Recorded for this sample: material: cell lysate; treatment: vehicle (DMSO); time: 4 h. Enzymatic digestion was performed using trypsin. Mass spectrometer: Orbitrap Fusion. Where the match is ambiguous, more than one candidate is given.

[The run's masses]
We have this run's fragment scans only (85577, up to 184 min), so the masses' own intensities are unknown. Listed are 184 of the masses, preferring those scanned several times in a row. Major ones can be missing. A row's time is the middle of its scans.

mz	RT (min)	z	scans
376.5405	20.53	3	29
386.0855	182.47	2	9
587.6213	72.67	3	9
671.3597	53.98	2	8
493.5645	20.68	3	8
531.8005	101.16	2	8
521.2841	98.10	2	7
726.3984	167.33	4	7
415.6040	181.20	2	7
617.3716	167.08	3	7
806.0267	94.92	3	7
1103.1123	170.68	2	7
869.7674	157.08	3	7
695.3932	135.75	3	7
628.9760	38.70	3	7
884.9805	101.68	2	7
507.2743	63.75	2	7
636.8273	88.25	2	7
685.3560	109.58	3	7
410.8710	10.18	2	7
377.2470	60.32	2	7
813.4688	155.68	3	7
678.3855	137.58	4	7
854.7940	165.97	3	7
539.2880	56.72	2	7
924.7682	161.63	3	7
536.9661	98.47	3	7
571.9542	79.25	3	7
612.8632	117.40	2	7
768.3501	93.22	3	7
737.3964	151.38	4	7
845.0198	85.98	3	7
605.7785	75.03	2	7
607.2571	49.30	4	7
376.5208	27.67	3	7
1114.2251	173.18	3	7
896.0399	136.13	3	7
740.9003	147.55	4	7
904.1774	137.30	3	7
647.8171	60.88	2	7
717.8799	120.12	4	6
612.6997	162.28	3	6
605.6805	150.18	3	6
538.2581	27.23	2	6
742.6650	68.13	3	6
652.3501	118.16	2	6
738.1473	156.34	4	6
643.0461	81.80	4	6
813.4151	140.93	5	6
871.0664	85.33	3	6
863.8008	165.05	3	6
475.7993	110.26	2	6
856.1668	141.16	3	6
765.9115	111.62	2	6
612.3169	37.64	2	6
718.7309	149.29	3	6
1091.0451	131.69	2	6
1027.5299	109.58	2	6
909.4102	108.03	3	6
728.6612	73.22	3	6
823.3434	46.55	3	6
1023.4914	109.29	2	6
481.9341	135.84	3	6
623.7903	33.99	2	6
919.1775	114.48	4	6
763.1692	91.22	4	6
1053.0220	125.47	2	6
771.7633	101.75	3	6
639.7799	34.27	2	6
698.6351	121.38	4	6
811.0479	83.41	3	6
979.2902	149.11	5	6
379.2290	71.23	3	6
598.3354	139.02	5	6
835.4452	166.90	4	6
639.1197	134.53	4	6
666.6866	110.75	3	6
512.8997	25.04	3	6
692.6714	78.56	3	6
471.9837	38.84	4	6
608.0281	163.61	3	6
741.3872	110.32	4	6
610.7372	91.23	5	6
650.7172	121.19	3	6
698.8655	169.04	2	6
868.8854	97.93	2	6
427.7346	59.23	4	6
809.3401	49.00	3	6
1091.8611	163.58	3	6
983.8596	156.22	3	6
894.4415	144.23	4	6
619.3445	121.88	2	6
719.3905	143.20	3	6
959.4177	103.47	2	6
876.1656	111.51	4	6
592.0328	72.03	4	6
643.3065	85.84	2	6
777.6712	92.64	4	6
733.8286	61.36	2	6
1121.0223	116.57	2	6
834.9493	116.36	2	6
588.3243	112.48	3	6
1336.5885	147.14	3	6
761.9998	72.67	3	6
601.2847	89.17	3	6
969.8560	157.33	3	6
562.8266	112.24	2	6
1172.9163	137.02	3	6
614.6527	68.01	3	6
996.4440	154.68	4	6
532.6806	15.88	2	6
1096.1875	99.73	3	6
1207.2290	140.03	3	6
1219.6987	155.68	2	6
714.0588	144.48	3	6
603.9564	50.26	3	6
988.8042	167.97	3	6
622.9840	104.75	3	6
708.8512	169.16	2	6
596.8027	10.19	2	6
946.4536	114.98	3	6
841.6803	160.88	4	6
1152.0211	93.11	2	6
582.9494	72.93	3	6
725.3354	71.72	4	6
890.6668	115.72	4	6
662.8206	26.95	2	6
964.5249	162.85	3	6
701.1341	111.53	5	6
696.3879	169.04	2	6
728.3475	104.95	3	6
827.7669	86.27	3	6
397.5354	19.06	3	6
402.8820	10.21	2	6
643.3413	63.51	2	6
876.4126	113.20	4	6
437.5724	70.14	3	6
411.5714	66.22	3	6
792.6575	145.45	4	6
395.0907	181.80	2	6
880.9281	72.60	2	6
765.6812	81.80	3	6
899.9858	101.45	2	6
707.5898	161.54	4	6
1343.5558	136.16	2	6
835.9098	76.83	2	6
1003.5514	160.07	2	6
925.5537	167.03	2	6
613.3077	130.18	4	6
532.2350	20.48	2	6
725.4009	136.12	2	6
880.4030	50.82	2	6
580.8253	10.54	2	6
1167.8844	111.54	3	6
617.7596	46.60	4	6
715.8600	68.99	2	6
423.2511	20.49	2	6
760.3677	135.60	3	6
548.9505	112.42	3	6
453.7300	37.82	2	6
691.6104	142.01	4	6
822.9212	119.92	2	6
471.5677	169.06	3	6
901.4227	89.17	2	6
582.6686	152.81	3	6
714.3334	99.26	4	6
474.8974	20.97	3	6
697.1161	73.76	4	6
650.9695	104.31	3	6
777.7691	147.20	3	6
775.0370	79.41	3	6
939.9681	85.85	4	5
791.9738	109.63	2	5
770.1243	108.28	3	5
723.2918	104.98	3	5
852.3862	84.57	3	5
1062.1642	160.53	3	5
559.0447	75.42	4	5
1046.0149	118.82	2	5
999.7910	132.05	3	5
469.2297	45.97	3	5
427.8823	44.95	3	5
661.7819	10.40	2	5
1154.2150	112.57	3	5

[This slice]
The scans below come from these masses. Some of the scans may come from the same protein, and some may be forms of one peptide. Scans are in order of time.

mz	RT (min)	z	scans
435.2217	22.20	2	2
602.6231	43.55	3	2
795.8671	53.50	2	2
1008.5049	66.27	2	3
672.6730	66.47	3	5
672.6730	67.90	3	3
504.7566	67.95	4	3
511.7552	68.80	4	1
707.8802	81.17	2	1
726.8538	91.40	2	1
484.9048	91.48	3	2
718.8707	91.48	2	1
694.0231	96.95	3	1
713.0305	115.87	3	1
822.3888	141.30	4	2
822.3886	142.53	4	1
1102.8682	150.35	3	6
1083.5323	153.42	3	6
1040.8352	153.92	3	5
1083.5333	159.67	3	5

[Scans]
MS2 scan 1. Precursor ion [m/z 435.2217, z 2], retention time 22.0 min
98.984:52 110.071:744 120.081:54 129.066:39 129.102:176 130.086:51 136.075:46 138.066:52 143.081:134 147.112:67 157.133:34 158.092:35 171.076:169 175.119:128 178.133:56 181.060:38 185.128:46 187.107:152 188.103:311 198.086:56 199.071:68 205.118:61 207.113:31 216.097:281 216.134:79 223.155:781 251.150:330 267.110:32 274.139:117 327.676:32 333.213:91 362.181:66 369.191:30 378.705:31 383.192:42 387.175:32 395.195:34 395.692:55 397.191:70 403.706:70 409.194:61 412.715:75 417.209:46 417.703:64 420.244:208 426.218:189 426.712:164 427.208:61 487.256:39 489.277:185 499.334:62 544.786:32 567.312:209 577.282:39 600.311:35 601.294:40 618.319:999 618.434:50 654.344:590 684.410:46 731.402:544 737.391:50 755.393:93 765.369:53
Peak assignments: {"147.112": "y1 +K", "333.213": "y2 +K(cm)", "420.244": "y3 +S", "567.312": "y4 +F", "654.344": "y5 +S", "327.676": "y5^2+", "755.393": "y6 +T", "216.097": "b2 +NT", "129.102": "y1-H2O", "130.086": "y1-NH3", "369.191": "y6-H2O^2+", "198.086": "b2-H2O", "199.071": "b2-NH3", "188.103": "a2", "426.218": "p-H2O^2+", "426.712": "p-NH3^2+", "120.081": "imm F"}
Best match: NTSFSK(cm)K (75%)
From: Glucan-binding YG repeat protein (ABID13_002364, A0ABV2FXG7, Enterocloster citroniae), if the peptide is right

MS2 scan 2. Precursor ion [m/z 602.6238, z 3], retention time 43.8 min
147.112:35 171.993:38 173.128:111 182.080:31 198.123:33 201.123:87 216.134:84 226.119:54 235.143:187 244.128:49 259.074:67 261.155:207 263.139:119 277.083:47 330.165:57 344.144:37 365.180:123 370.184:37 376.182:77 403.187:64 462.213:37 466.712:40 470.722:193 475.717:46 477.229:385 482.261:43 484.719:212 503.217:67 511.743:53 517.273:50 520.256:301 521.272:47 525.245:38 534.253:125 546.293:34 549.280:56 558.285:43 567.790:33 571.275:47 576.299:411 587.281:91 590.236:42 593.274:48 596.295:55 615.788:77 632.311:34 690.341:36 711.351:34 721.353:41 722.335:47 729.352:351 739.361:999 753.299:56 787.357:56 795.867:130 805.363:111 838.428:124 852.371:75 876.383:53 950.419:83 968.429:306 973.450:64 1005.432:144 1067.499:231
Peak assignments: {"147.112": "y1 +K", "261.155": "y2 +N", "376.182": "y3 +D", "477.229": "y4 +T", "576.299": "y5 +V", "739.361": "y6 +Y", "370.184": "y6^2+", "838.428": "y7 +V", "795.867": "y14^2+", "216.134": "b2 +SK", "546.293": "b5 +SKD", "690.341": "b7 +GS", "805.363": "b8 +D", "403.187": "b8^2+", "968.429": "b9 +Y", "484.719": "b9^2+", "1067.499": "b10 +V", "534.253": "b10^2+", "615.788": "b11^2+ +Y", "244.128": "y2-NH3", "558.285": "y5-H2O", "721.353": "y6-H2O", "722.335": "y6-NH3", "593.274": "y10-H2O^2+", "198.123": "b2-H2O", "787.357": "b8-H2O", "950.419": "b9-H2O", "475.717": "b9-H2O^2+", "525.245": "b10-H2O^2+", "173.128": "int. VT-CO", "201.123": "int. VT", "235.143": "int. YV-CO", "263.139": "int. YV"}
Best match: SKSKDGSDYVYVTDNK (99%)
From: Glucan-binding YG repeat protein (ABID13_002364, A0ABV2FXG7, Enterocloster citroniae)

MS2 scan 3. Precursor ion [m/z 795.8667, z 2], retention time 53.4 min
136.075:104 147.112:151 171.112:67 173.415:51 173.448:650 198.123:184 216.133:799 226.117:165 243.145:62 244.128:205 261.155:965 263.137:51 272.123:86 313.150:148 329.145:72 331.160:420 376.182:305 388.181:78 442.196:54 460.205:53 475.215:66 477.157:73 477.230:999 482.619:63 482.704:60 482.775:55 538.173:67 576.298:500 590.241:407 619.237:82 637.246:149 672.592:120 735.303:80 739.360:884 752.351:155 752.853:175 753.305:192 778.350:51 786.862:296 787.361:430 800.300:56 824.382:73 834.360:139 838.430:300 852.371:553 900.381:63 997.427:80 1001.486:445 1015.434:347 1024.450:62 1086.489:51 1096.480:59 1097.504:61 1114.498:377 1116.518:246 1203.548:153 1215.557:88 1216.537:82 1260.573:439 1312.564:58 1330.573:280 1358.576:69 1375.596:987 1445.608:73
Against scan 2, this peptide measures about 215.13 Da lighter. Recurring here: that scan's b2, y1, y2, y3, y4, y5, y6 and y7. Moved by the same mass: that scan's b5 to 331.160 (b3 here), b7 to 475.215 (b5 here), b8 to 590.241 (b6 here), b9 to 753.305 (b7 here), b10 to 852.371 (b8 here).
Peak assignments: {"147.112": "y1 +K", "261.155": "y2 +N", "376.182": "y3 +D", "477.230": "y4 +T", "576.298": "y5 +V", "739.360": "y6 +Y", "838.430": "y7 +V", "1001.486": "y8 +Y", "1116.518": "y9 +D", "1203.548": "y10 +S", "1260.573": "y11 +G", "1375.596": "y12 +D", "752.351": "y13^2+ +K", "216.133": "b2 +SK", "331.160": "b3 +D", "388.181": "b4 +G", "475.215": "b5 +S", "590.241": "b6 +D", "753.305": "b7 +Y", "852.371": "b8 +V", "1015.434": "b9 +Y", "1114.498": "b10 +V", "1215.557": "b11 +T", "1330.573": "b12 +D", "243.145": "y2-H2O", "244.128": "y2-NH3", "460.205": "y4-NH3", "1358.576": "y12-NH3", "198.123": "b2-H2O", "313.150": "b3-H2O", "834.360": "b8-H2O", "997.427": "b9-H2O", "1312.564": "b12-H2O", "786.862": "p-H2O^2+", "263.137": "int. YV", "136.075": "imm Y", "752.853": "y13^2+ M+1", "787.361": "p-H2O^2+ M+1"}
Best match: SKDGSDYVYVTDNK (99%)
From: Glucan-binding YG repeat protein (ABID13_002364, A0ABV2FXG7, Enterocloster citroniae)

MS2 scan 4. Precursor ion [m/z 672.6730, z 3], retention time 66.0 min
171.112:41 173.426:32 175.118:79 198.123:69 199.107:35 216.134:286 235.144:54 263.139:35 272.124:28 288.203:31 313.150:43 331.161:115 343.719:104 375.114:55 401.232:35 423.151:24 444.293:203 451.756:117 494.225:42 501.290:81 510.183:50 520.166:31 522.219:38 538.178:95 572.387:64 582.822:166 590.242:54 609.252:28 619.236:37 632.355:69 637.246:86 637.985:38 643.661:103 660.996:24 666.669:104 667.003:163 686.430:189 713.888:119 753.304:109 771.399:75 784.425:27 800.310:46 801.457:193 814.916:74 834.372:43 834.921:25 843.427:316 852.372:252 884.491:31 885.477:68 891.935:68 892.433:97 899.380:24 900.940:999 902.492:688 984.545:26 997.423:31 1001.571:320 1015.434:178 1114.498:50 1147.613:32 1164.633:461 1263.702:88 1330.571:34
Against scan 3, the neutral mass is about 425.28 Da heavier. Shared peaks include that scan's b2, b3, b6, b7, b8, b9, b10 and b12. Moved by the same mass: scan 3's y1 to 572.387 (y5 here), y2 to 686.430 (y6 here), y3 to 801.457 (y7 here), y5 to 1001.571 (y9 here), y6 to 1164.633 (y10 here).
Peak assignments: {"175.118": "y1 +R", "288.203": "y2 +I", "444.293": "y4 +GV", "572.387": "y5 +K", "686.430": "y6 +N", "343.719": "y6^2+", "801.457": "y7 +D", "401.232": "y7^2+", "451.756": "y8^2+ +T", "1001.571": "y9 +V", "501.290": "y9^2+", "1164.633": "y10 +Y", "582.822": "y10^2+", "1263.702": "y11 +V", "632.355": "y11^2+", "713.888": "y12^2+ +Y", "771.399": "y13^2+ +D", "814.916": "y14^2+ +S", "843.427": "y15^2+ +G", "900.940": "y16^2+ +D", "643.661": "y17^3+ +K", "216.134": "b2 +SK", "331.161": "b3 +D", "590.242": "b6 +GSD", "753.304": "b7 +Y", "852.372": "b8 +V", "1015.434": "b9 +Y", "1114.498": "b10 +V", "1330.571": "b12 +TD", "784.425": "y7-NH3", "884.491": "y8-H2O", "885.477": "y8-NH3", "984.545": "y9-NH3", "1147.613": "y10-NH3", "834.921": "y15-NH3^2+", "891.935": "y16-H2O^2+", "892.433": "y16-NH3^2+", "198.123": "b2-H2O", "199.107": "b2-NH3", "313.150": "b3-H2O", "997.423": "b9-H2O", "666.669": "p-H2O^3+", "667.003": "p-NH3^3+", "235.144": "int. YV-CO", "263.139": "int. YV", "375.114": "int. DGSD", "423.151": "int. GSDY"}
Best match: SKDGSDYVYVTDNKGVIR (99%)
From: Glucan-binding YG repeat protein (ABID13_002364, A0ABV2FXG7, Enterocloster citroniae)

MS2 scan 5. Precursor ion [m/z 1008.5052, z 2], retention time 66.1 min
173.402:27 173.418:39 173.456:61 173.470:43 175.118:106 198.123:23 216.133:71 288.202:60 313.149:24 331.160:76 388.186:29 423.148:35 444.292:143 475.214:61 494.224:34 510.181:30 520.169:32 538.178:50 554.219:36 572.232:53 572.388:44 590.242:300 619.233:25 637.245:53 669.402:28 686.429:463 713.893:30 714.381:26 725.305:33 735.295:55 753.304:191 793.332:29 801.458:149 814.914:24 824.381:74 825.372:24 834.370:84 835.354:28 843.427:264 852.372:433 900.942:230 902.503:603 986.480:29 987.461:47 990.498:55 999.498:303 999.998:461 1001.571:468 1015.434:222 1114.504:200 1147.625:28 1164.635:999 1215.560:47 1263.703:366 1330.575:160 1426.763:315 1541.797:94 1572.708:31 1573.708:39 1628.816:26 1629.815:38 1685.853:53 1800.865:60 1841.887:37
Same neutral mass as scan 4, in a different charge state and at about the same time. The peaks in common include scan 4's y7, y9, y10, y11, y12^2+, y14^2+, y15^2+ and y16^2+.
Peak assignments: {"175.118": "y1 +R", "288.202": "y2 +I", "444.292": "y4 +GV", "572.388": "y5 +K", "686.429": "y6 +N", "801.458": "y7 +D", "902.503": "y8 +T", "1001.571": "y9 +V", "1164.635": "y10 +Y", "1263.703": "y11 +V", "1426.763": "y12 +Y", "713.893": "y12^2+", "1541.797": "y13 +D", "1628.816": "y14 +S", "814.914": "y14^2+", "1685.853": "y15 +G", "843.427": "y15^2+", "1800.865": "y16 +D", "900.942": "y16^2+", "216.133": "b2 +SK", "331.160": "b3 +D", "388.186": "b4 +G", "475.214": "b5 +S", "590.242": "b6 +D", "753.304": "b7 +Y", "852.372": "b8 +V", "1015.434": "b9 +Y", "1114.504": "b10 +V", "1215.560": "b11 +T", "1330.575": "b12 +D", "1572.708": "b14 +NK", "1841.887": "b17 +GVI", "669.402": "y6-NH3", "198.123": "b2-H2O", "313.149": "b3-H2O", "572.232": "b6-H2O", "735.295": "b7-H2O", "834.370": "b8-H2O", "835.354": "b8-NH3", "725.305": "a7", "824.381": "a8", "999.498": "p-H2O^2+", "999.998": "p-NH3^2+", "423.148": "int. GSDY", "1573.708": "b14 M+1", "1629.815": "y14 M+1"}
Best match: SKDGSDYVYVTDNKGVIR (99%)
From: Glucan-binding YG repeat protein (ABID13_002364, A0ABV2FXG7, Enterocloster citroniae)

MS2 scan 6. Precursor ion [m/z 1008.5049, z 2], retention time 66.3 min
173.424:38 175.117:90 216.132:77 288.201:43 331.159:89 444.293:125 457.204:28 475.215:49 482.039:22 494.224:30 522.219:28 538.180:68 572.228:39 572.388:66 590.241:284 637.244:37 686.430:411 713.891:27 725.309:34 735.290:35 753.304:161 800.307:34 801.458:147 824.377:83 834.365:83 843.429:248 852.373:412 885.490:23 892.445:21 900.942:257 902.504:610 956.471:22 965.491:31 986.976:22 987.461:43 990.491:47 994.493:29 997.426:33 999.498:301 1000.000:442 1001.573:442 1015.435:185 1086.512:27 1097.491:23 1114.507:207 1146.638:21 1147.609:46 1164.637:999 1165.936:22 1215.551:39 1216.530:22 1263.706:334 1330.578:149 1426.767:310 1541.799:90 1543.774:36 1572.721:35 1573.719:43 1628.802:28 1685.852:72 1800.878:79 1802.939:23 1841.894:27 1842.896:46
Same precursor as scan 5 and at about the same time. Recurring here: scan 5's y11, y12, y12^2+, y13, y15, y15^2+, y16 and y16^2+.
Peak assignments: {"175.117": "y1 +R", "288.201": "y2 +I", "444.293": "y4 +GV", "572.388": "y5 +K", "686.430": "y6 +N", "801.458": "y7 +D", "902.504": "y8 +T", "1001.573": "y9 +V", "1164.637": "y10 +Y", "1263.706": "y11 +V", "1426.767": "y12 +Y", "713.891": "y12^2+", "1541.799": "y13 +D", "1685.852": "y15 +GS", "843.429": "y15^2+", "1800.878": "y16 +D", "900.942": "y16^2+", "216.132": "b2 +SK", "331.159": "b3 +D", "475.215": "b5 +GS", "590.241": "b6 +D", "753.304": "b7 +Y", "852.373": "b8 +V", "1015.435": "b9 +Y", "1114.507": "b10 +V", "1215.551": "b11 +T", "1330.578": "b12 +D", "1572.721": "b14 +NK", "1841.894": "b17 +GVI", "1147.609": "y10-NH3", "956.471": "y17-NH3^2+", "457.204": "b5-H2O", "572.228": "b6-H2O", "735.290": "b7-H2O", "834.365": "b8-H2O", "997.426": "b9-H2O", "725.309": "a7", "824.377": "a8", "1086.512": "a10", "999.498": "p-H2O^2+", "1000.000": "p-NH3^2+", "1573.719": "b14 M+1", "1842.896": "b17 M+1"}
Best match: SKDGSDYVYVTDNKGVIR (99%)
From: Glucan-binding YG repeat protein (ABID13_002364, A0ABV2FXG7, Enterocloster citroniae)

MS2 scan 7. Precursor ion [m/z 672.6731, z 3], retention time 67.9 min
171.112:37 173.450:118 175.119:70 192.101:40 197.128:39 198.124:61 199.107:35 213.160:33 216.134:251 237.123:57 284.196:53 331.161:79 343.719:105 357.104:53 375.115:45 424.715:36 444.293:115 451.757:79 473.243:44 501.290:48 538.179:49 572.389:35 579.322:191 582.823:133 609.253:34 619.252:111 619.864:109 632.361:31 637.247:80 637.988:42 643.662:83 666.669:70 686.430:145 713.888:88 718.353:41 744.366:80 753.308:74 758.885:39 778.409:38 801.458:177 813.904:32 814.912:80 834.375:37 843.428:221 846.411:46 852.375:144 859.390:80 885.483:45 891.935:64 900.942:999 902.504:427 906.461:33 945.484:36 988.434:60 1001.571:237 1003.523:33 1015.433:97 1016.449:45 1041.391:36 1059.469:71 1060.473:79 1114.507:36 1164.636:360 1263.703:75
Same precursor as scan 4, but 2 min later. Shared peaks include scan 4's y10^2+, y11, y11^2+, y12^2+, y14^2+, y15^2+, y16^2+ and y17^3+.
Peak assignments: {"175.119": "y1 +R", "444.293": "y4 +GVI", "572.389": "y5 +K", "686.430": "y6 +N", "343.719": "y6^2+", "801.458": "y7 +D", "902.504": "y8 +T", "451.757": "y8^2+", "1001.571": "y9 +V", "501.290": "y9^2+", "1164.636": "y10 +Y", "582.823": "y10^2+", "1263.703": "y11 +V", "632.361": "y11^2+", "713.888": "y12^2+ +Y", "814.912": "y14^2+ +SD", "843.428": "y15^2+ +G", "900.942": "y16^2+ +D", "643.662": "y17^3+ +K", "216.134": "b2 +SK", "331.161": "b3 +D", "753.308": "b7", "852.375": "b8 +V", "1015.433": "b9 +Y", "1114.507": "b10 +V", "885.483": "y8-NH3", "891.935": "y16-H2O^2+", "198.124": "b2-H2O", "199.107": "b2-NH3", "666.669": "p-H2O^3+", "213.160": "int. VI", "375.115": "int. DGSD"}
Best match: SKDGSDYVYVTDNKGVIR (99%)
From: Glucan-binding YG repeat protein (ABID13_002364, A0ABV2FXG7, Enterocloster citroniae)

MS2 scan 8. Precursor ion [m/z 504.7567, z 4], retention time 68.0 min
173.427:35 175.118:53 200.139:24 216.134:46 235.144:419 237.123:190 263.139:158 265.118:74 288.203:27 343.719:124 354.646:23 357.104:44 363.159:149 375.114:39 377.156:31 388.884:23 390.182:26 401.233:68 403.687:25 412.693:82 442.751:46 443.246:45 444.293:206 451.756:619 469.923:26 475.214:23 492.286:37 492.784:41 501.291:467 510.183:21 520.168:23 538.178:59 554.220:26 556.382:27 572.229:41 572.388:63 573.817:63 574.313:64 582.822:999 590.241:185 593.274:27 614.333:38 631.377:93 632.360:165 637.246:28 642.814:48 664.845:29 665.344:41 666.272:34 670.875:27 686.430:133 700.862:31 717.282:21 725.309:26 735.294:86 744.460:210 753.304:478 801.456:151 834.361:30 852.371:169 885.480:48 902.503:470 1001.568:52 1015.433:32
Same neutral mass as scan 7, at another charge and at about the same time. Shared peaks include scan 7's y6^2+, y7, y8, y8^2+, y9, y9^2+, y10^2+ and y11^2+.
Peak assignments: {"175.118": "y1 +R", "288.203": "y2 +I", "444.293": "y4 +GV", "572.388": "y5 +K", "686.430": "y6 +N", "343.719": "y6^2+", "801.456": "y7 +D", "401.233": "y7^2+", "902.503": "y8 +T", "451.756": "y8^2+", "1001.568": "y9 +V", "501.291": "y9^2+", "582.822": "y10^2+ +Y", "388.884": "y10^3+", "632.360": "y11^2+ +V", "216.134": "b2 +SK", "475.214": "b5 +DGS", "590.241": "b6 +D", "753.304": "b7 +Y", "377.156": "b7^2+", "852.371": "b8 +V", "1015.433": "b9 +Y", "885.480": "y8-NH3", "442.751": "y8-H2O^2+", "443.246": "y8-NH3^2+", "492.286": "y9-H2O^2+", "573.817": "y10-H2O^2+", "574.313": "y10-NH3^2+", "572.229": "b6-H2O", "735.294": "b7-H2O", "834.361": "b8-H2O", "725.309": "a7", "235.144": "int. YV-CO", "263.139": "int. YV", "375.114": "int. DGSD", "492.784": "y9-H2O^2+ M+1"}
Best match: SKDGSDYVYVTDNKGVIR (99%)
From: Glucan-binding YG repeat protein (ABID13_002364, A0ABV2FXG7, Enterocloster citroniae)

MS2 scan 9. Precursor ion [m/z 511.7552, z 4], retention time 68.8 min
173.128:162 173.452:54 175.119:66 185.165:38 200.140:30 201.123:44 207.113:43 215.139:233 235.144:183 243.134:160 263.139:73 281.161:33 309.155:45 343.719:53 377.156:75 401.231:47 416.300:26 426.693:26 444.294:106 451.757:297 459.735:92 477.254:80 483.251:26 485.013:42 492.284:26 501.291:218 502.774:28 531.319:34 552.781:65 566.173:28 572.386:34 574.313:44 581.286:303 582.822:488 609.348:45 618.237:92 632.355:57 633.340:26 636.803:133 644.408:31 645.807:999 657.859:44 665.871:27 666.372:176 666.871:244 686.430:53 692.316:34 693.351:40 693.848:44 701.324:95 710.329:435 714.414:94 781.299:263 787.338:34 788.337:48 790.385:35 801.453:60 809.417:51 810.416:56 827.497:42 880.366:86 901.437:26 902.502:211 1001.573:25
Compared with scan 8, the neutral mass is about 27.99 Da heavier. The peaks in common include scan 8's y7, y7^2+, y8, y8^2+, y9, y9^2+, y10^2+ and y11^2+. Moved by the same mass: scan 8's b6 to 618.237, b7 to 781.299, b8 to 880.366.
Peak assignments: {"175.119": "y1 +R", "444.294": "y4 +GVI", "572.386": "y5 +K", "686.430": "y6 +N", "343.719": "y6^2+", "801.453": "y7 +D", "401.231": "y7^2+", "902.502": "y8 +T", "451.757": "y8^2+", "1001.573": "y9 +V", "501.291": "y9^2+", "582.822": "y10^2+ +Y", "632.355": "y11^2+ +V", "618.237": "b6", "781.299": "b7 +Y", "880.366": "b8 +V", "492.284": "y9-H2O^2+", "574.313": "y10-NH3^2+"}
Best match: (fo)-SKDGSDYVYVTDNKGVIR (55%) / S(fo)KDGSDYVYVTDNKGVIR (15%) / SKDGS(fo)DYVYVTDNKGVIR (15%)
Positional isomers that this scan does not fully resolve.
From: Glucan-binding YG repeat protein (ABID13_002364, A0ABV2FXG7, Enterocloster citroniae)

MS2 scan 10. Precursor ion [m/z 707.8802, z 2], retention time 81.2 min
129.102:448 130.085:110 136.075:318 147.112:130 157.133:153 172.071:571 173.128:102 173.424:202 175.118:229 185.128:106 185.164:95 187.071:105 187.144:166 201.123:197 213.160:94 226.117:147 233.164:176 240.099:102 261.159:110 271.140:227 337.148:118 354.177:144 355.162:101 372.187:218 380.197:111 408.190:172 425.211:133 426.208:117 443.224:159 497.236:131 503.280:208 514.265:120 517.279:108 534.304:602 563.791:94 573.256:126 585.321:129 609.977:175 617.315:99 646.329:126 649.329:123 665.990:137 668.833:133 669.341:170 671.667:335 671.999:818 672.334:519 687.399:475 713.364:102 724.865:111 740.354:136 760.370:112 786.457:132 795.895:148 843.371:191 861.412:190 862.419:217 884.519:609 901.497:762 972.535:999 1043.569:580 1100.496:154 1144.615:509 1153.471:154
Peak assignments: {"147.112": "y1 +K", "503.280": "y5", "687.399": "y7 +AI", "901.497": "y9 +DV", "972.535": "y10 +A", "1043.569": "y11 +A", "1144.615": "y12 +T", "172.071": "b2 +GN", "271.140": "b3 +V", "372.187": "b4 +T", "443.224": "b5 +A", "514.265": "b6 +A", "129.102": "y1-H2O", "130.085": "y1-NH3", "354.177": "b4-H2O", "355.162": "b4-NH3", "425.211": "b5-H2O", "497.236": "b6-NH3"}
Best match: GNVTAADVAIADAVK (99%)
From: Glucan-binding YG repeat protein (ABID13_002364, A0ABV2FXG7, Enterocloster citroniae)

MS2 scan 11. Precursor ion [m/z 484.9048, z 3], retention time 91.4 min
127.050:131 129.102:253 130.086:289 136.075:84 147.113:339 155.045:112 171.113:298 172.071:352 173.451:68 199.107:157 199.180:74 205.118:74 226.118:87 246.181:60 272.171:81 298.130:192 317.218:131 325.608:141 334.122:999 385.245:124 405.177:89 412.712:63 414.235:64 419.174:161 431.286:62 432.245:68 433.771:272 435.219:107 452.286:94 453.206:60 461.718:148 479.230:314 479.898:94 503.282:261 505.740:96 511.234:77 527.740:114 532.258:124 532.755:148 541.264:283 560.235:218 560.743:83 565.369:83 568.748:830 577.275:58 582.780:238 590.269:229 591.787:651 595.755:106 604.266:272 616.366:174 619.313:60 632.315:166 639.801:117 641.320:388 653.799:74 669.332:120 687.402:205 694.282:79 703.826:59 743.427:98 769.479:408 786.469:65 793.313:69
Compared with scan 10, the neutral mass is about 37.95 Da heavier. Recurring here: scan 10's b2, y1, y5 and y7.
Peak assignments: {"147.113": "y1 +K", "246.181": "y2 +V", "317.218": "y3 +A", "432.245": "y4 +D", "503.282": "y5 +A", "616.366": "y6 +I", "687.402": "y7 +A", "786.469": "y8 +V", "505.740": "y10^2+ +AD(ca)", "541.264": "y11^2+ +A", "591.787": "y12^2+ +T", "641.320": "y13^2+ +V", "172.071": "b2 +GN", "129.102": "y1-H2O", "130.086": "y1-NH3", "414.235": "y4-H2O", "532.258": "y11-H2O^2+", "532.755": "y11-NH3^2+", "582.780": "y12-H2O^2+", "632.315": "y13-H2O^2+", "155.045": "b2-NH3", "479.230": "p-NH3^3+", "171.113": "int. VA"}
Best match: GNVTAADVAIADAVK plus a calcium ion in place of two protons (+37.947 Da), site not determined (90%)
From: Glucan-binding YG repeat protein (ABID13_002364, A0ABV2FXG7, Enterocloster citroniae)

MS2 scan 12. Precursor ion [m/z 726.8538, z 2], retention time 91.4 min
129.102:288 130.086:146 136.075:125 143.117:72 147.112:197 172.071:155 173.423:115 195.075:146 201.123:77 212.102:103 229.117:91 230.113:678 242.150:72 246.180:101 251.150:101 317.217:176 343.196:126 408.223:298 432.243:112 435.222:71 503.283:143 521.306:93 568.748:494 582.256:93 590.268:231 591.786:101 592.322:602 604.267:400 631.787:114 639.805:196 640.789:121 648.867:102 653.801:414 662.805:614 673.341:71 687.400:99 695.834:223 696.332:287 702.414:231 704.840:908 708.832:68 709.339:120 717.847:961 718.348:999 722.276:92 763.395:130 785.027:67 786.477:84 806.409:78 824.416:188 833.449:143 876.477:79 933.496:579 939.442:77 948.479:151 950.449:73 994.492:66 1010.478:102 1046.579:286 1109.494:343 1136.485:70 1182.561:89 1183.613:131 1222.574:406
The same neutral mass as scan 11, in a different charge state and at about the same time. The peaks in common include that scan's y1, y2, y3, y4, y5, y7, y8 and y12^2+.
Peak assignments: {"147.112": "y1 +K", "246.180": "y2 +V", "317.217": "y3 +A", "432.243": "y4 +D", "503.283": "y5 +A", "687.400": "y7 +AI", "786.477": "y8 +V", "939.442": "y9 +D(ca)", "1010.478": "y10 +A", "1182.561": "y12 +TA", "591.786": "y12^2+", "172.071": "b2 +GN", "1136.485": "b12", "129.102": "y1-H2O", "130.086": "y1-NH3", "717.847": "p-H2O^2+", "343.196": "int. VTAA", "718.348": "p-H2O^2+ M+1"}
Best match: GNVTAADVAIADAVK + a calcium ion in place of two protons (+37.947 Da) (site open) (75%)
From: Glucan-binding YG repeat protein (ABID13_002364, A0ABV2FXG7, Enterocloster citroniae), if the peptide is right

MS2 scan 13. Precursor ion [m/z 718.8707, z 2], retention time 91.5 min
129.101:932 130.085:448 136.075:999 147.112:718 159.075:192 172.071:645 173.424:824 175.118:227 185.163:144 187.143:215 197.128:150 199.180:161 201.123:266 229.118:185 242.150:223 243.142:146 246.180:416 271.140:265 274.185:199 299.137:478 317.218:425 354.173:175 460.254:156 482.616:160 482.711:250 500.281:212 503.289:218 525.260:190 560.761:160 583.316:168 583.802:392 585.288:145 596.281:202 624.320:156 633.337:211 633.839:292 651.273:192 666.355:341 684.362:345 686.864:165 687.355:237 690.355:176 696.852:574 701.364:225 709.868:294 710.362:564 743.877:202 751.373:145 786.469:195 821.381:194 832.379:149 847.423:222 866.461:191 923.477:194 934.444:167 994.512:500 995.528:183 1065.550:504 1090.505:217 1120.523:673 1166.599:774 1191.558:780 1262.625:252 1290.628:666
Relative to scan 10, this peptide measures about 21.98 Da heavier. Shared peaks include scan 10's b2, b3 and y1. Shifted by that mass: scan 10's y9 to 923.477, y10 to 994.512, y11 to 1065.550, y12 to 1166.599.
Peak assignments: {"147.112": "y1 +K", "246.180": "y2 +V", "317.218": "y3 +A", "786.469": "y8", "923.477": "y9 +D(na)", "994.512": "y10 +A", "1065.550": "y11 +A", "1166.599": "y12 +T", "583.802": "y12^2+", "633.337": "y13^2+ +V", "690.355": "y14^2+ +N", "172.071": "b2 +GN", "271.140": "b3 +V", "651.273": "b7", "821.381": "b9 +VA", "1120.523": "b12 +IAD", "1191.558": "b13 +A", "1290.628": "b14 +V", "129.101": "y1-H2O", "130.085": "y1-NH3", "354.173": "b4-H2O", "243.142": "a3", "1262.625": "a14", "709.868": "p-H2O^2+", "710.362": "p-NH3^2+", "201.123": "int. VT", "633.839": "y13^2+ M+1"}
Best match: GNVTAADVAIADAVK + a sodium ion in place of a proton (+21.982 Da) (site open) (90%)
From: Glucan-binding YG repeat protein (ABID13_002364, A0ABV2FXG7, Enterocloster citroniae)

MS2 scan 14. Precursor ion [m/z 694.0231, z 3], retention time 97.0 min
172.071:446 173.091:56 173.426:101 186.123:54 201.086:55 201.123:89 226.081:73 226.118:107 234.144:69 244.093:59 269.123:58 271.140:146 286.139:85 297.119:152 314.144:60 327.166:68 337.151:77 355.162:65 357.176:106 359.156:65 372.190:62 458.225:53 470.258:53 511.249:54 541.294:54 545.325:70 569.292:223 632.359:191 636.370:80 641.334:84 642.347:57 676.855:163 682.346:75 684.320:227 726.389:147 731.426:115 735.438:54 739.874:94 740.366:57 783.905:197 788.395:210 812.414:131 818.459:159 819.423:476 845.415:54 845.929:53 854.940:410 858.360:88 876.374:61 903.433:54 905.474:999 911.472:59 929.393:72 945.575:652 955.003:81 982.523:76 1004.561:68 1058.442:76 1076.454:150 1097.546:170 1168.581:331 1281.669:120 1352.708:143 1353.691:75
Compared with scan 10, the neutral mass is about 665.30 Da heavier. Shared peaks include that scan's b2, b3 and b4. Moved by the same mass: that scan's y1 to 812.414 (y7 here), y5 to 1168.581 (y11 here), y7 to 1352.708 (y13 here).
Peak assignments: {"234.144": "y2 +SK", "569.292": "y5 +TSF", "684.320": "y6 +N(deam)", "812.414": "y7 +K", "911.472": "y8 +V", "982.523": "y9 +A", "1097.546": "y10 +D", "1168.581": "y11 +A", "1281.669": "y12 +I", "641.334": "y12^2+", "1352.708": "y13 +A", "676.855": "y13^2+", "726.389": "y14^2+ +V", "783.905": "y15^2+ +D", "819.423": "y16^2+ +A", "854.940": "y17^2+ +A", "905.474": "y18^2+ +T", "955.003": "y19^2+ +V", "172.071": "b2 +GN", "271.140": "b3 +V", "372.190": "b4 +T", "845.929": "y17-H2O^2+", "355.162": "b4-NH3", "173.091": "int. TA", "201.123": "int. VT", "286.139": "int. ADV", "357.176": "int. AADV", "359.156": "int. TAAD"}
Best match: GNVTAADVAIADAVKN(deam)TSFSK (99%)
From: Glucan-binding YG repeat protein (ABID13_002364, A0ABV2FXG7, Enterocloster citroniae)

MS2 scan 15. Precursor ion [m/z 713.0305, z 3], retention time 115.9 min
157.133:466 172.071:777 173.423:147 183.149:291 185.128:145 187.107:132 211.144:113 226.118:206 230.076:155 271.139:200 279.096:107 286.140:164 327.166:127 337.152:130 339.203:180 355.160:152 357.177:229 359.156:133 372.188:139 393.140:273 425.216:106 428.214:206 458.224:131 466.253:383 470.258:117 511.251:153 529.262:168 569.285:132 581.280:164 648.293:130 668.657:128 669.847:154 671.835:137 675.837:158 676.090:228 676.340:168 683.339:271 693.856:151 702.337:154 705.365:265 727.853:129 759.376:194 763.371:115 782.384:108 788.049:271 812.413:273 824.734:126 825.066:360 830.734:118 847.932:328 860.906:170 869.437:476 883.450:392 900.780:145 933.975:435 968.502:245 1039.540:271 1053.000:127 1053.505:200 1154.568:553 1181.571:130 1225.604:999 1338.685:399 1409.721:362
Relative to scan 14, this peptide measures about 57.02 Da heavier. The peaks in common include scan 14's b2, b3 and b4. Shifted by that mass: scan 14's y7 to 869.437, y8 to 968.502, y9 to 1039.540, y10 to 1154.568, y11 to 1225.604.
Peak assignments: {"683.339": "y6", "869.437": "y7 +K(cm)", "968.502": "y8 +V", "1039.540": "y9 +A", "1154.568": "y10 +D", "1225.604": "y11 +A", "1338.685": "y12 +I", "669.847": "y12^2+", "1409.721": "y13 +A", "705.365": "y13^2+", "812.413": "y15^2+ +DV", "847.932": "y16^2+ +A", "883.450": "y17^2+ +A", "933.975": "y18^2+ +T", "172.071": "b2 +GN", "271.139": "b3 +V", "372.188": "b4 +T", "355.160": "b4-NH3", "425.216": "b5-H2O", "157.133": "int. AI-CO", "185.128": "int. AI", "286.140": "int. ADV", "357.177": "int. AADV", "359.156": "int. TAAD"}
Best match: GNVTAADVAIADAVK(cm)NTSFSK (75%)
From: Glucan-binding YG repeat protein (ABID13_002364, A0ABV2FXG7, Enterocloster citroniae), if the peptide is right

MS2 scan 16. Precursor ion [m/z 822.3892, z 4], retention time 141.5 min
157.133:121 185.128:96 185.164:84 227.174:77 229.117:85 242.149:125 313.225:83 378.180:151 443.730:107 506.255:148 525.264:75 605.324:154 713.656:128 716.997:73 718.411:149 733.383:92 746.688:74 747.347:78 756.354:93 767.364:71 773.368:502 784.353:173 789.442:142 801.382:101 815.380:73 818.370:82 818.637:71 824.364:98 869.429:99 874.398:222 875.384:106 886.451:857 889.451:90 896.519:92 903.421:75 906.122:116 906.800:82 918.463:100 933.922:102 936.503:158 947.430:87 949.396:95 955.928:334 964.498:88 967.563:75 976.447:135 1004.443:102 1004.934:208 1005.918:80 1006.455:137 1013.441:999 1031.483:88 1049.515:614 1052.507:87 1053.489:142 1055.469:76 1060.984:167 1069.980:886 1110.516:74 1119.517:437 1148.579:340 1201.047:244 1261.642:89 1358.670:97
Peak assignments: {"506.255": "y5", "605.324": "y6 +V", "718.411": "y7 +L", "789.442": "y8 +A", "874.398": "y16^2+", "955.928": "y17^2+ +Y", "1013.441": "y18^2+ +D", "1069.980": "y19^2+ +I", "1119.517": "y20^2+ +V", "1201.047": "y21^2+ +Y", "773.368": "b7", "886.451": "b8 +L", "443.730": "b8^2+", "1049.515": "b9 +Y", "525.264": "b9^2+", "1148.579": "b10 +V", "1004.443": "y18-H2O^2+", "1004.934": "y18-NH3^2+", "1060.984": "y19-H2O^2+", "1110.516": "y20-H2O^2+", "378.180": "b7-H2O^2+", "869.429": "b8-NH3", "157.133": "int. AL-CO", "185.128": "int. AL", "229.117": "int. DL"}
Best match: KADDLTELYVIDYTNLNESDFALVNTSGK with a calcium ion in place of two protons (+37.947 Da) (unlocalised) (40%)
From: Glucan-binding YG repeat protein (ABID13_002364, A0ABV2FXG7, Enterocloster citroniae), if the peptide is right

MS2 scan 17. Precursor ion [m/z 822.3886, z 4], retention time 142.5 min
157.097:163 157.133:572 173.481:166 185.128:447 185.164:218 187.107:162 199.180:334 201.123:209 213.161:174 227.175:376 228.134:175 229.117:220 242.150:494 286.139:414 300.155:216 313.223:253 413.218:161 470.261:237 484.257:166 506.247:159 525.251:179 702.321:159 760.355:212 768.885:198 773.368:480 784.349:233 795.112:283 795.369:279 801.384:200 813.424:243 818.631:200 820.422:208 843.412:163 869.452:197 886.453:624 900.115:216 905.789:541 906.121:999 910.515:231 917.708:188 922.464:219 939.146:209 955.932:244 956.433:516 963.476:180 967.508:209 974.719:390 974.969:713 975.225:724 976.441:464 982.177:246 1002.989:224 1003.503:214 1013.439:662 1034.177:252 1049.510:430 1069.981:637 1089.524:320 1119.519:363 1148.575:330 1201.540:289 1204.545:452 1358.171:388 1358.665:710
Peak assignments: {"506.247": "y5", "955.932": "y17^2+", "1013.439": "y18^2+ +D", "1069.981": "y19^2+ +I", "1119.519": "y20^2+ +V", "773.368": "b7", "886.453": "b8 +L", "1049.510": "b9 +Y", "525.251": "b9^2+", "1148.575": "b10 +V", "187.107": "y2-NH3", "1358.665": "b12-H2O", "956.433": "y17^2+ M+1"}
Best match: KADDLTELYVIDYTNLNESDFALVNTSGK + a calcium ion in place of two protons (+37.947 Da) (site open) (40%)
From: Glucan-binding YG repeat protein (ABID13_002364, A0ABV2FXG7, Enterocloster citroniae), if the peptide is right

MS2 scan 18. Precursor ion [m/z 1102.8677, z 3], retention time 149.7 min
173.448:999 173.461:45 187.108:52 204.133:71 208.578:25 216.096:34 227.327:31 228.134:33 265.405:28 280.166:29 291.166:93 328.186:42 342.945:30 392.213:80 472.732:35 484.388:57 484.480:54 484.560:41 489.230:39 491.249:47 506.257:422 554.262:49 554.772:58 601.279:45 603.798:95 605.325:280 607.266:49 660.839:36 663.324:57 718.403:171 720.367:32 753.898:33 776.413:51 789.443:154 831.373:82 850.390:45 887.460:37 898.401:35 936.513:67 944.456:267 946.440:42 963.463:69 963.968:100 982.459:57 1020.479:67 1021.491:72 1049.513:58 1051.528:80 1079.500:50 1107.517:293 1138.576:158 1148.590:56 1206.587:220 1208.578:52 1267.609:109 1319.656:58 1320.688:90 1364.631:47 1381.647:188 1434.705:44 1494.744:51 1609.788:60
Peak assignments: {"204.133": "y2 +GK", "291.166": "y3 +S", "392.213": "y4 +T", "506.257": "y5 +N", "605.325": "y6 +V", "718.403": "y7 +L", "789.443": "y8 +A", "936.513": "y9 +F", "1051.528": "y10 +D", "1138.576": "y11 +S", "1267.609": "y12 +E", "1381.647": "y13 +N", "1494.744": "y14 +L", "601.279": "b5", "831.373": "b7 +TE", "944.456": "b8 +L", "472.732": "b8^2+", "1107.517": "b9 +Y", "554.262": "b9^2+", "1206.587": "b10 +V", "603.798": "b10^2+", "1319.656": "b11 +I", "1434.705": "b12 +D", "963.463": "b16^2+", "1020.479": "b17^2+ +N", "187.108": "y2-NH3", "489.230": "y5-NH3", "1364.631": "y13-NH3", "898.401": "b15-NH3^2+", "216.096": "int. TN", "228.134": "int. NL", "328.186": "int. VID", "491.249": "int. YVID", "963.968": "b16^2+ M+1"}
Best match: K(cm)ADDLTELYVIDYTNLNESDFALVNTSGK (75%)
From: Glucan-binding YG repeat protein (ABID13_002364, A0ABV2FXG7, Enterocloster citroniae), if the peptide is right

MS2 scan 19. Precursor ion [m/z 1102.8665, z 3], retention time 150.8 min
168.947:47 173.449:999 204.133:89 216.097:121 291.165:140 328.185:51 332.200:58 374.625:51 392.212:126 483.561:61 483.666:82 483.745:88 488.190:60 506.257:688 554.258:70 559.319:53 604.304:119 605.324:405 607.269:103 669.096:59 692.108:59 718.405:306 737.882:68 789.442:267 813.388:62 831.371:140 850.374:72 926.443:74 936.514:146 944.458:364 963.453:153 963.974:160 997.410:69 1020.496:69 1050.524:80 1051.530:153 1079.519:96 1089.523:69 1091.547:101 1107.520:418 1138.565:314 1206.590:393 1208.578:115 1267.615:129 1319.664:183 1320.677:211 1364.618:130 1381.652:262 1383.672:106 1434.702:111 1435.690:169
Peak assignments: {"204.133": "y2 +GK", "291.165": "y3 +S", "392.212": "y4 +T", "506.257": "y5 +N", "605.324": "y6 +V", "718.405": "y7 +L", "789.442": "y8 +A", "936.514": "y9 +F", "1051.530": "y10 +D", "1138.565": "y11 +S", "1267.615": "y12 +E", "1381.652": "y13 +N", "488.190": "b4", "831.371": "b7 +LTE", "944.458": "b8 +L", "1107.520": "b9 +Y", "554.258": "b9^2+", "1206.590": "b10 +V", "1319.664": "b11 +I", "1434.702": "b12 +D", "963.453": "b16^2+", "1020.496": "b17^2+ +N", "1364.618": "y13-NH3", "1091.547": "y20-H2O^2+", "926.443": "b8-H2O", "1089.523": "b9-H2O", "1079.519": "a9", "216.097": "int. TN", "328.185": "int. VID", "1320.677": "b11 M+1"}
Best match: K(cm)ADDLTELYVIDYTNLNESDFALVNTSGK (70%)
From: Glucan-binding YG repeat protein (ABID13_002364, A0ABV2FXG7, Enterocloster citroniae), if the peptide is right

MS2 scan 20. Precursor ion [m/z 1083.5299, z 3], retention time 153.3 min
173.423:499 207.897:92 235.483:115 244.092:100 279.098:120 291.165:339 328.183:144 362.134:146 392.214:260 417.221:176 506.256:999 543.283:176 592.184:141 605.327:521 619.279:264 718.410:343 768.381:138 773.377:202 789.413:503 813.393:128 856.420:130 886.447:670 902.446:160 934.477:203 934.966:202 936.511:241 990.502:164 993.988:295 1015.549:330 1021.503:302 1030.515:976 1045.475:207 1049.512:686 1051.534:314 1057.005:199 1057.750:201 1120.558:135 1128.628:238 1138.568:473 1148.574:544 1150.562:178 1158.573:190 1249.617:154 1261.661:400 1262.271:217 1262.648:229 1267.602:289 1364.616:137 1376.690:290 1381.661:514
Peak assignments: {"291.165": "y3 +SGK", "392.214": "y4 +T", "506.256": "y5 +N", "605.327": "y6 +V", "718.410": "y7 +L", "936.511": "y9 +FA", "1051.534": "y10 +D", "1138.568": "y11 +S", "1267.602": "y12 +E", "1381.661": "y13 +N", "543.283": "b5", "773.377": "b7 +TE", "886.447": "b8 +L", "1049.512": "b9 +Y", "1148.574": "b10 +V", "1261.661": "b11 +I", "1376.690": "b12 +D", "934.477": "b16^2+", "1120.558": "y11-H2O", "1249.617": "y12-H2O", "1364.616": "y13-NH3", "244.092": "int. NE", "279.098": "int. DY", "328.183": "int. VID"}
Best match: KADDLTELYVIDYTNLNESDFALVNTSGK (99%)
From: Glucan-binding YG repeat protein (ABID13_002364, A0ABV2FXG7, Enterocloster citroniae)

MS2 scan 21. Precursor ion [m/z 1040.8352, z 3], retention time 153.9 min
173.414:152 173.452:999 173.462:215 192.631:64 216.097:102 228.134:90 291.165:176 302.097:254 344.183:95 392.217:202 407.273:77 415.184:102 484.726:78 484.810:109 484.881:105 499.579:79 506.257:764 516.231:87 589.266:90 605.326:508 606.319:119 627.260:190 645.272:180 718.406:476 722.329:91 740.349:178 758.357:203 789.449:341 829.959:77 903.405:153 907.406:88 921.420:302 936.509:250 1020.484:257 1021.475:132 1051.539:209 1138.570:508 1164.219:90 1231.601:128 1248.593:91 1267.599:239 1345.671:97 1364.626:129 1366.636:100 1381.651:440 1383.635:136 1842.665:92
Compared with scan 20, this peptide measures about 128.08 Da lighter. The peaks in common include that scan's y5, y6, y7, y9, y10, y11, y12 and y13. Shifted by that mass: scan 20's b8 to 758.357 (b7 here), b9 to 921.420 (b8 here), b10 to 1020.484 (b9 here), b12 to 1248.593 (b11 here).
Peak assignments: {"291.165": "y3 +SGK", "392.217": "y4 +T", "506.257": "y5 +N", "605.326": "y6 +V", "718.406": "y7 +L", "789.449": "y8 +A", "936.509": "y9 +F", "1051.539": "y10 +D", "1138.570": "y11 +S", "1267.599": "y12 +E", "1381.651": "y13 +N", "302.097": "b3 +ADD", "415.184": "b4 +L", "516.231": "b5 +T", "645.272": "b6 +E", "758.357": "b7 +L", "921.420": "b8 +Y", "1020.484": "b9 +V", "1248.593": "b11 +ID", "1364.626": "y13-NH3", "627.260": "b6-H2O", "740.349": "b7-H2O", "903.405": "b8-H2O", "216.097": "int. TN", "228.134": "int. NL", "344.183": "int. LTE"}
Best match: ADDLTELYVIDYTNLNESDFALVNTSGK (99%)
From: Glucan-binding YG repeat protein (ABID13_002364, A0ABV2FXG7, Enterocloster citroniae)

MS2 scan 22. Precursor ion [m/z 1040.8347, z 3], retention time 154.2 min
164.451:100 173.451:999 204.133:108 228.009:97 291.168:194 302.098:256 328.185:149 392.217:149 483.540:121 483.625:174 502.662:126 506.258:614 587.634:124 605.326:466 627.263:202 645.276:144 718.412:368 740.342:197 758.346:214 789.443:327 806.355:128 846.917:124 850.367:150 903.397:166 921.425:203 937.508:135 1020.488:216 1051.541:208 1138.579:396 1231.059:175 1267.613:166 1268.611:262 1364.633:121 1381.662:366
Same precursor as scan 21 and at about the same time. Recurring here: scan 21's y5, y6, y7, y8, y10, y11, y12 and y13.
Peak assignments: {"204.133": "y2 +GK", "291.168": "y3 +S", "392.217": "y4 +T", "506.258": "y5 +N", "605.326": "y6 +V", "718.412": "y7 +L", "789.443": "y8 +A", "1051.541": "y10 +DF", "1138.579": "y11 +S", "1267.613": "y12 +E", "1381.662": "y13 +N", "302.098": "b3 +ADD", "645.276": "b6 +LTE", "758.346": "b7 +L", "921.425": "b8 +Y", "1020.488": "b9 +V", "1364.633": "y13-NH3", "846.917": "y16-NH3^2+", "627.263": "b6-H2O", "740.342": "b7-H2O", "903.397": "b8-H2O", "328.185": "int. VID"}
Best match: ADDLTELYVIDYTNLNESDFALVNTSGK (99%)
From: Glucan-binding YG repeat protein (ABID13_002364, A0ABV2FXG7, Enterocloster citroniae)

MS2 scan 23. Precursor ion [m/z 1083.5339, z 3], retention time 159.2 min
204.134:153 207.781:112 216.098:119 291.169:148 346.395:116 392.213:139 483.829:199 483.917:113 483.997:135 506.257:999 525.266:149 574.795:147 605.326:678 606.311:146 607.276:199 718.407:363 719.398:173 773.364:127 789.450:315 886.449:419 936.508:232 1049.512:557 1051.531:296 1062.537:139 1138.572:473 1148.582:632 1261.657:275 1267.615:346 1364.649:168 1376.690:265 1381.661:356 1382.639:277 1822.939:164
Same precursor as scan 20, but 6 min later. The peaks in common include scan 20's y5, y6, y7, y9, y10, y11, y12 and y13.
Peak assignments: {"204.134": "y2 +GK", "291.169": "y3 +S", "392.213": "y4 +T", "506.257": "y5 +N", "605.326": "y6 +V", "718.407": "y7 +L", "789.450": "y8 +A", "936.508": "y9 +F", "1051.531": "y10 +D", "1138.572": "y11 +S", "1267.615": "y12 +E", "1381.661": "y13 +N", "773.364": "b7", "886.449": "b8 +L", "1049.512": "b9 +Y", "525.266": "b9^2+", "1148.582": "b10 +V", "574.795": "b10^2+", "1261.657": "b11 +I", "1376.690": "b12 +D", "1364.649": "y13-NH3", "216.098": "int. TN"}
Best match: KADDLTELYVIDYTNLNESDFALVNTSGK (99%)
From: Glucan-binding YG repeat protein (ABID13_002364, A0ABV2FXG7, Enterocloster citroniae)

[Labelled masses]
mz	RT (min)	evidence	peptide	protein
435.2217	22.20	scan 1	NTSFSK(cm)K (uncertain)	Glucan-binding YG repeat protein (A0ABV2FXG7), if the peptide is right
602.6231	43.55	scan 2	SKSKDGSDYVYVTDNK	Glucan-binding YG repeat protein (A0ABV2FXG7)
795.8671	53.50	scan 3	SKDGSDYVYVTDNK	Glucan-binding YG repeat protein (A0ABV2FXG7)
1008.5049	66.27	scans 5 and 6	SKDGSDYVYVTDNKGVIR	Glucan-binding YG repeat protein (A0ABV2FXG7)
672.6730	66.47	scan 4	SKDGSDYVYVTDNKGVIR	Glucan-binding YG repeat protein (A0ABV2FXG7)
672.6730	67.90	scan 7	SKDGSDYVYVTDNKGVIR	Glucan-binding YG repeat protein (A0ABV2FXG7)
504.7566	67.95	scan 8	SKDGSDYVYVTDNKGVIR	Glucan-binding YG repeat protein (A0ABV2FXG7)
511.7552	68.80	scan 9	(fo)-SKDGSDYVYVTDNKGVIR (site uncertain)	Glucan-binding YG repeat protein (A0ABV2FXG7)
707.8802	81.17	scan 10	GNVTAADVAIADAVK	Glucan-binding YG repeat protein (A0ABV2FXG7)
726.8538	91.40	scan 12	GNVTAADVAIADAVK and a calcium ion in place of two protons (+37.947 Da), position not fixed by the fragments (uncertain)	Glucan-binding YG repeat protein (A0ABV2FXG7), if the peptide is right
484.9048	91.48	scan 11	GNVTAADVAIADAVK and a calcium ion in place of two protons (+37.947 Da), position not fixed by the fragments	Glucan-binding YG repeat protein (A0ABV2FXG7)
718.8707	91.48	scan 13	GNVTAADVAIADAVK + a sodium ion in place of a proton (+21.982 Da) (site open)	Glucan-binding YG repeat protein (A0ABV2FXG7)
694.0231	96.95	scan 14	GNVTAADVAIADAVKN(deam)TSFSK	Glucan-binding YG repeat protein (A0ABV2FXG7)
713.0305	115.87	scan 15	GNVTAADVAIADAVK(cm)NTSFSK (uncertain)	Glucan-binding YG repeat protein (A0ABV2FXG7), if the peptide is right
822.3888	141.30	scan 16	KADDLTELYVIDYTNLNESDFALVNTSGK + a calcium ion in place of two protons (+37.947 Da) (site open) (only a guess)	Glucan-binding YG repeat protein (A0ABV2FXG7), if the peptide is right
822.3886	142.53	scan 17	KADDLTELYVIDYTNLNESDFALVNTSGK, carrying a calcium ion in place of two protons (+37.947 Da) at an undetermined site (only a guess)	Glucan-binding YG repeat protein (A0ABV2FXG7), if the peptide is right
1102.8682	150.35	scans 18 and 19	K(cm)ADDLTELYVIDYTNLNESDFALVNTSGK (uncertain)	Glucan-binding YG repeat protein (A0ABV2FXG7), if the peptide is right
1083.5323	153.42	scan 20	KADDLTELYVIDYTNLNESDFALVNTSGK	Glucan-binding YG repeat protein (A0ABV2FXG7)
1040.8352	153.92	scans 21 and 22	ADDLTELYVIDYTNLNESDFALVNTSGK	Glucan-binding YG repeat protein (A0ABV2FXG7)
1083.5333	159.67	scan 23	KADDLTELYVIDYTNLNESDFALVNTSGK	Glucan-binding YG repeat protein (A0ABV2FXG7)

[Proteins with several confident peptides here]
- Scans 2, 3, 4, 5, 6, 7, 8, 9, 10, 11, 13, 14, 20, 21, 22 and 23: 7 peptides of Glucan-binding YG repeat protein (ABID13_002364, A0ABV2FXG7, Enterocloster citroniae). These scans cover residues 503-552 and 558-577 of its 583 residues. Scans 1, 12, 15, 16, 17, 18 and 19 may belong here too.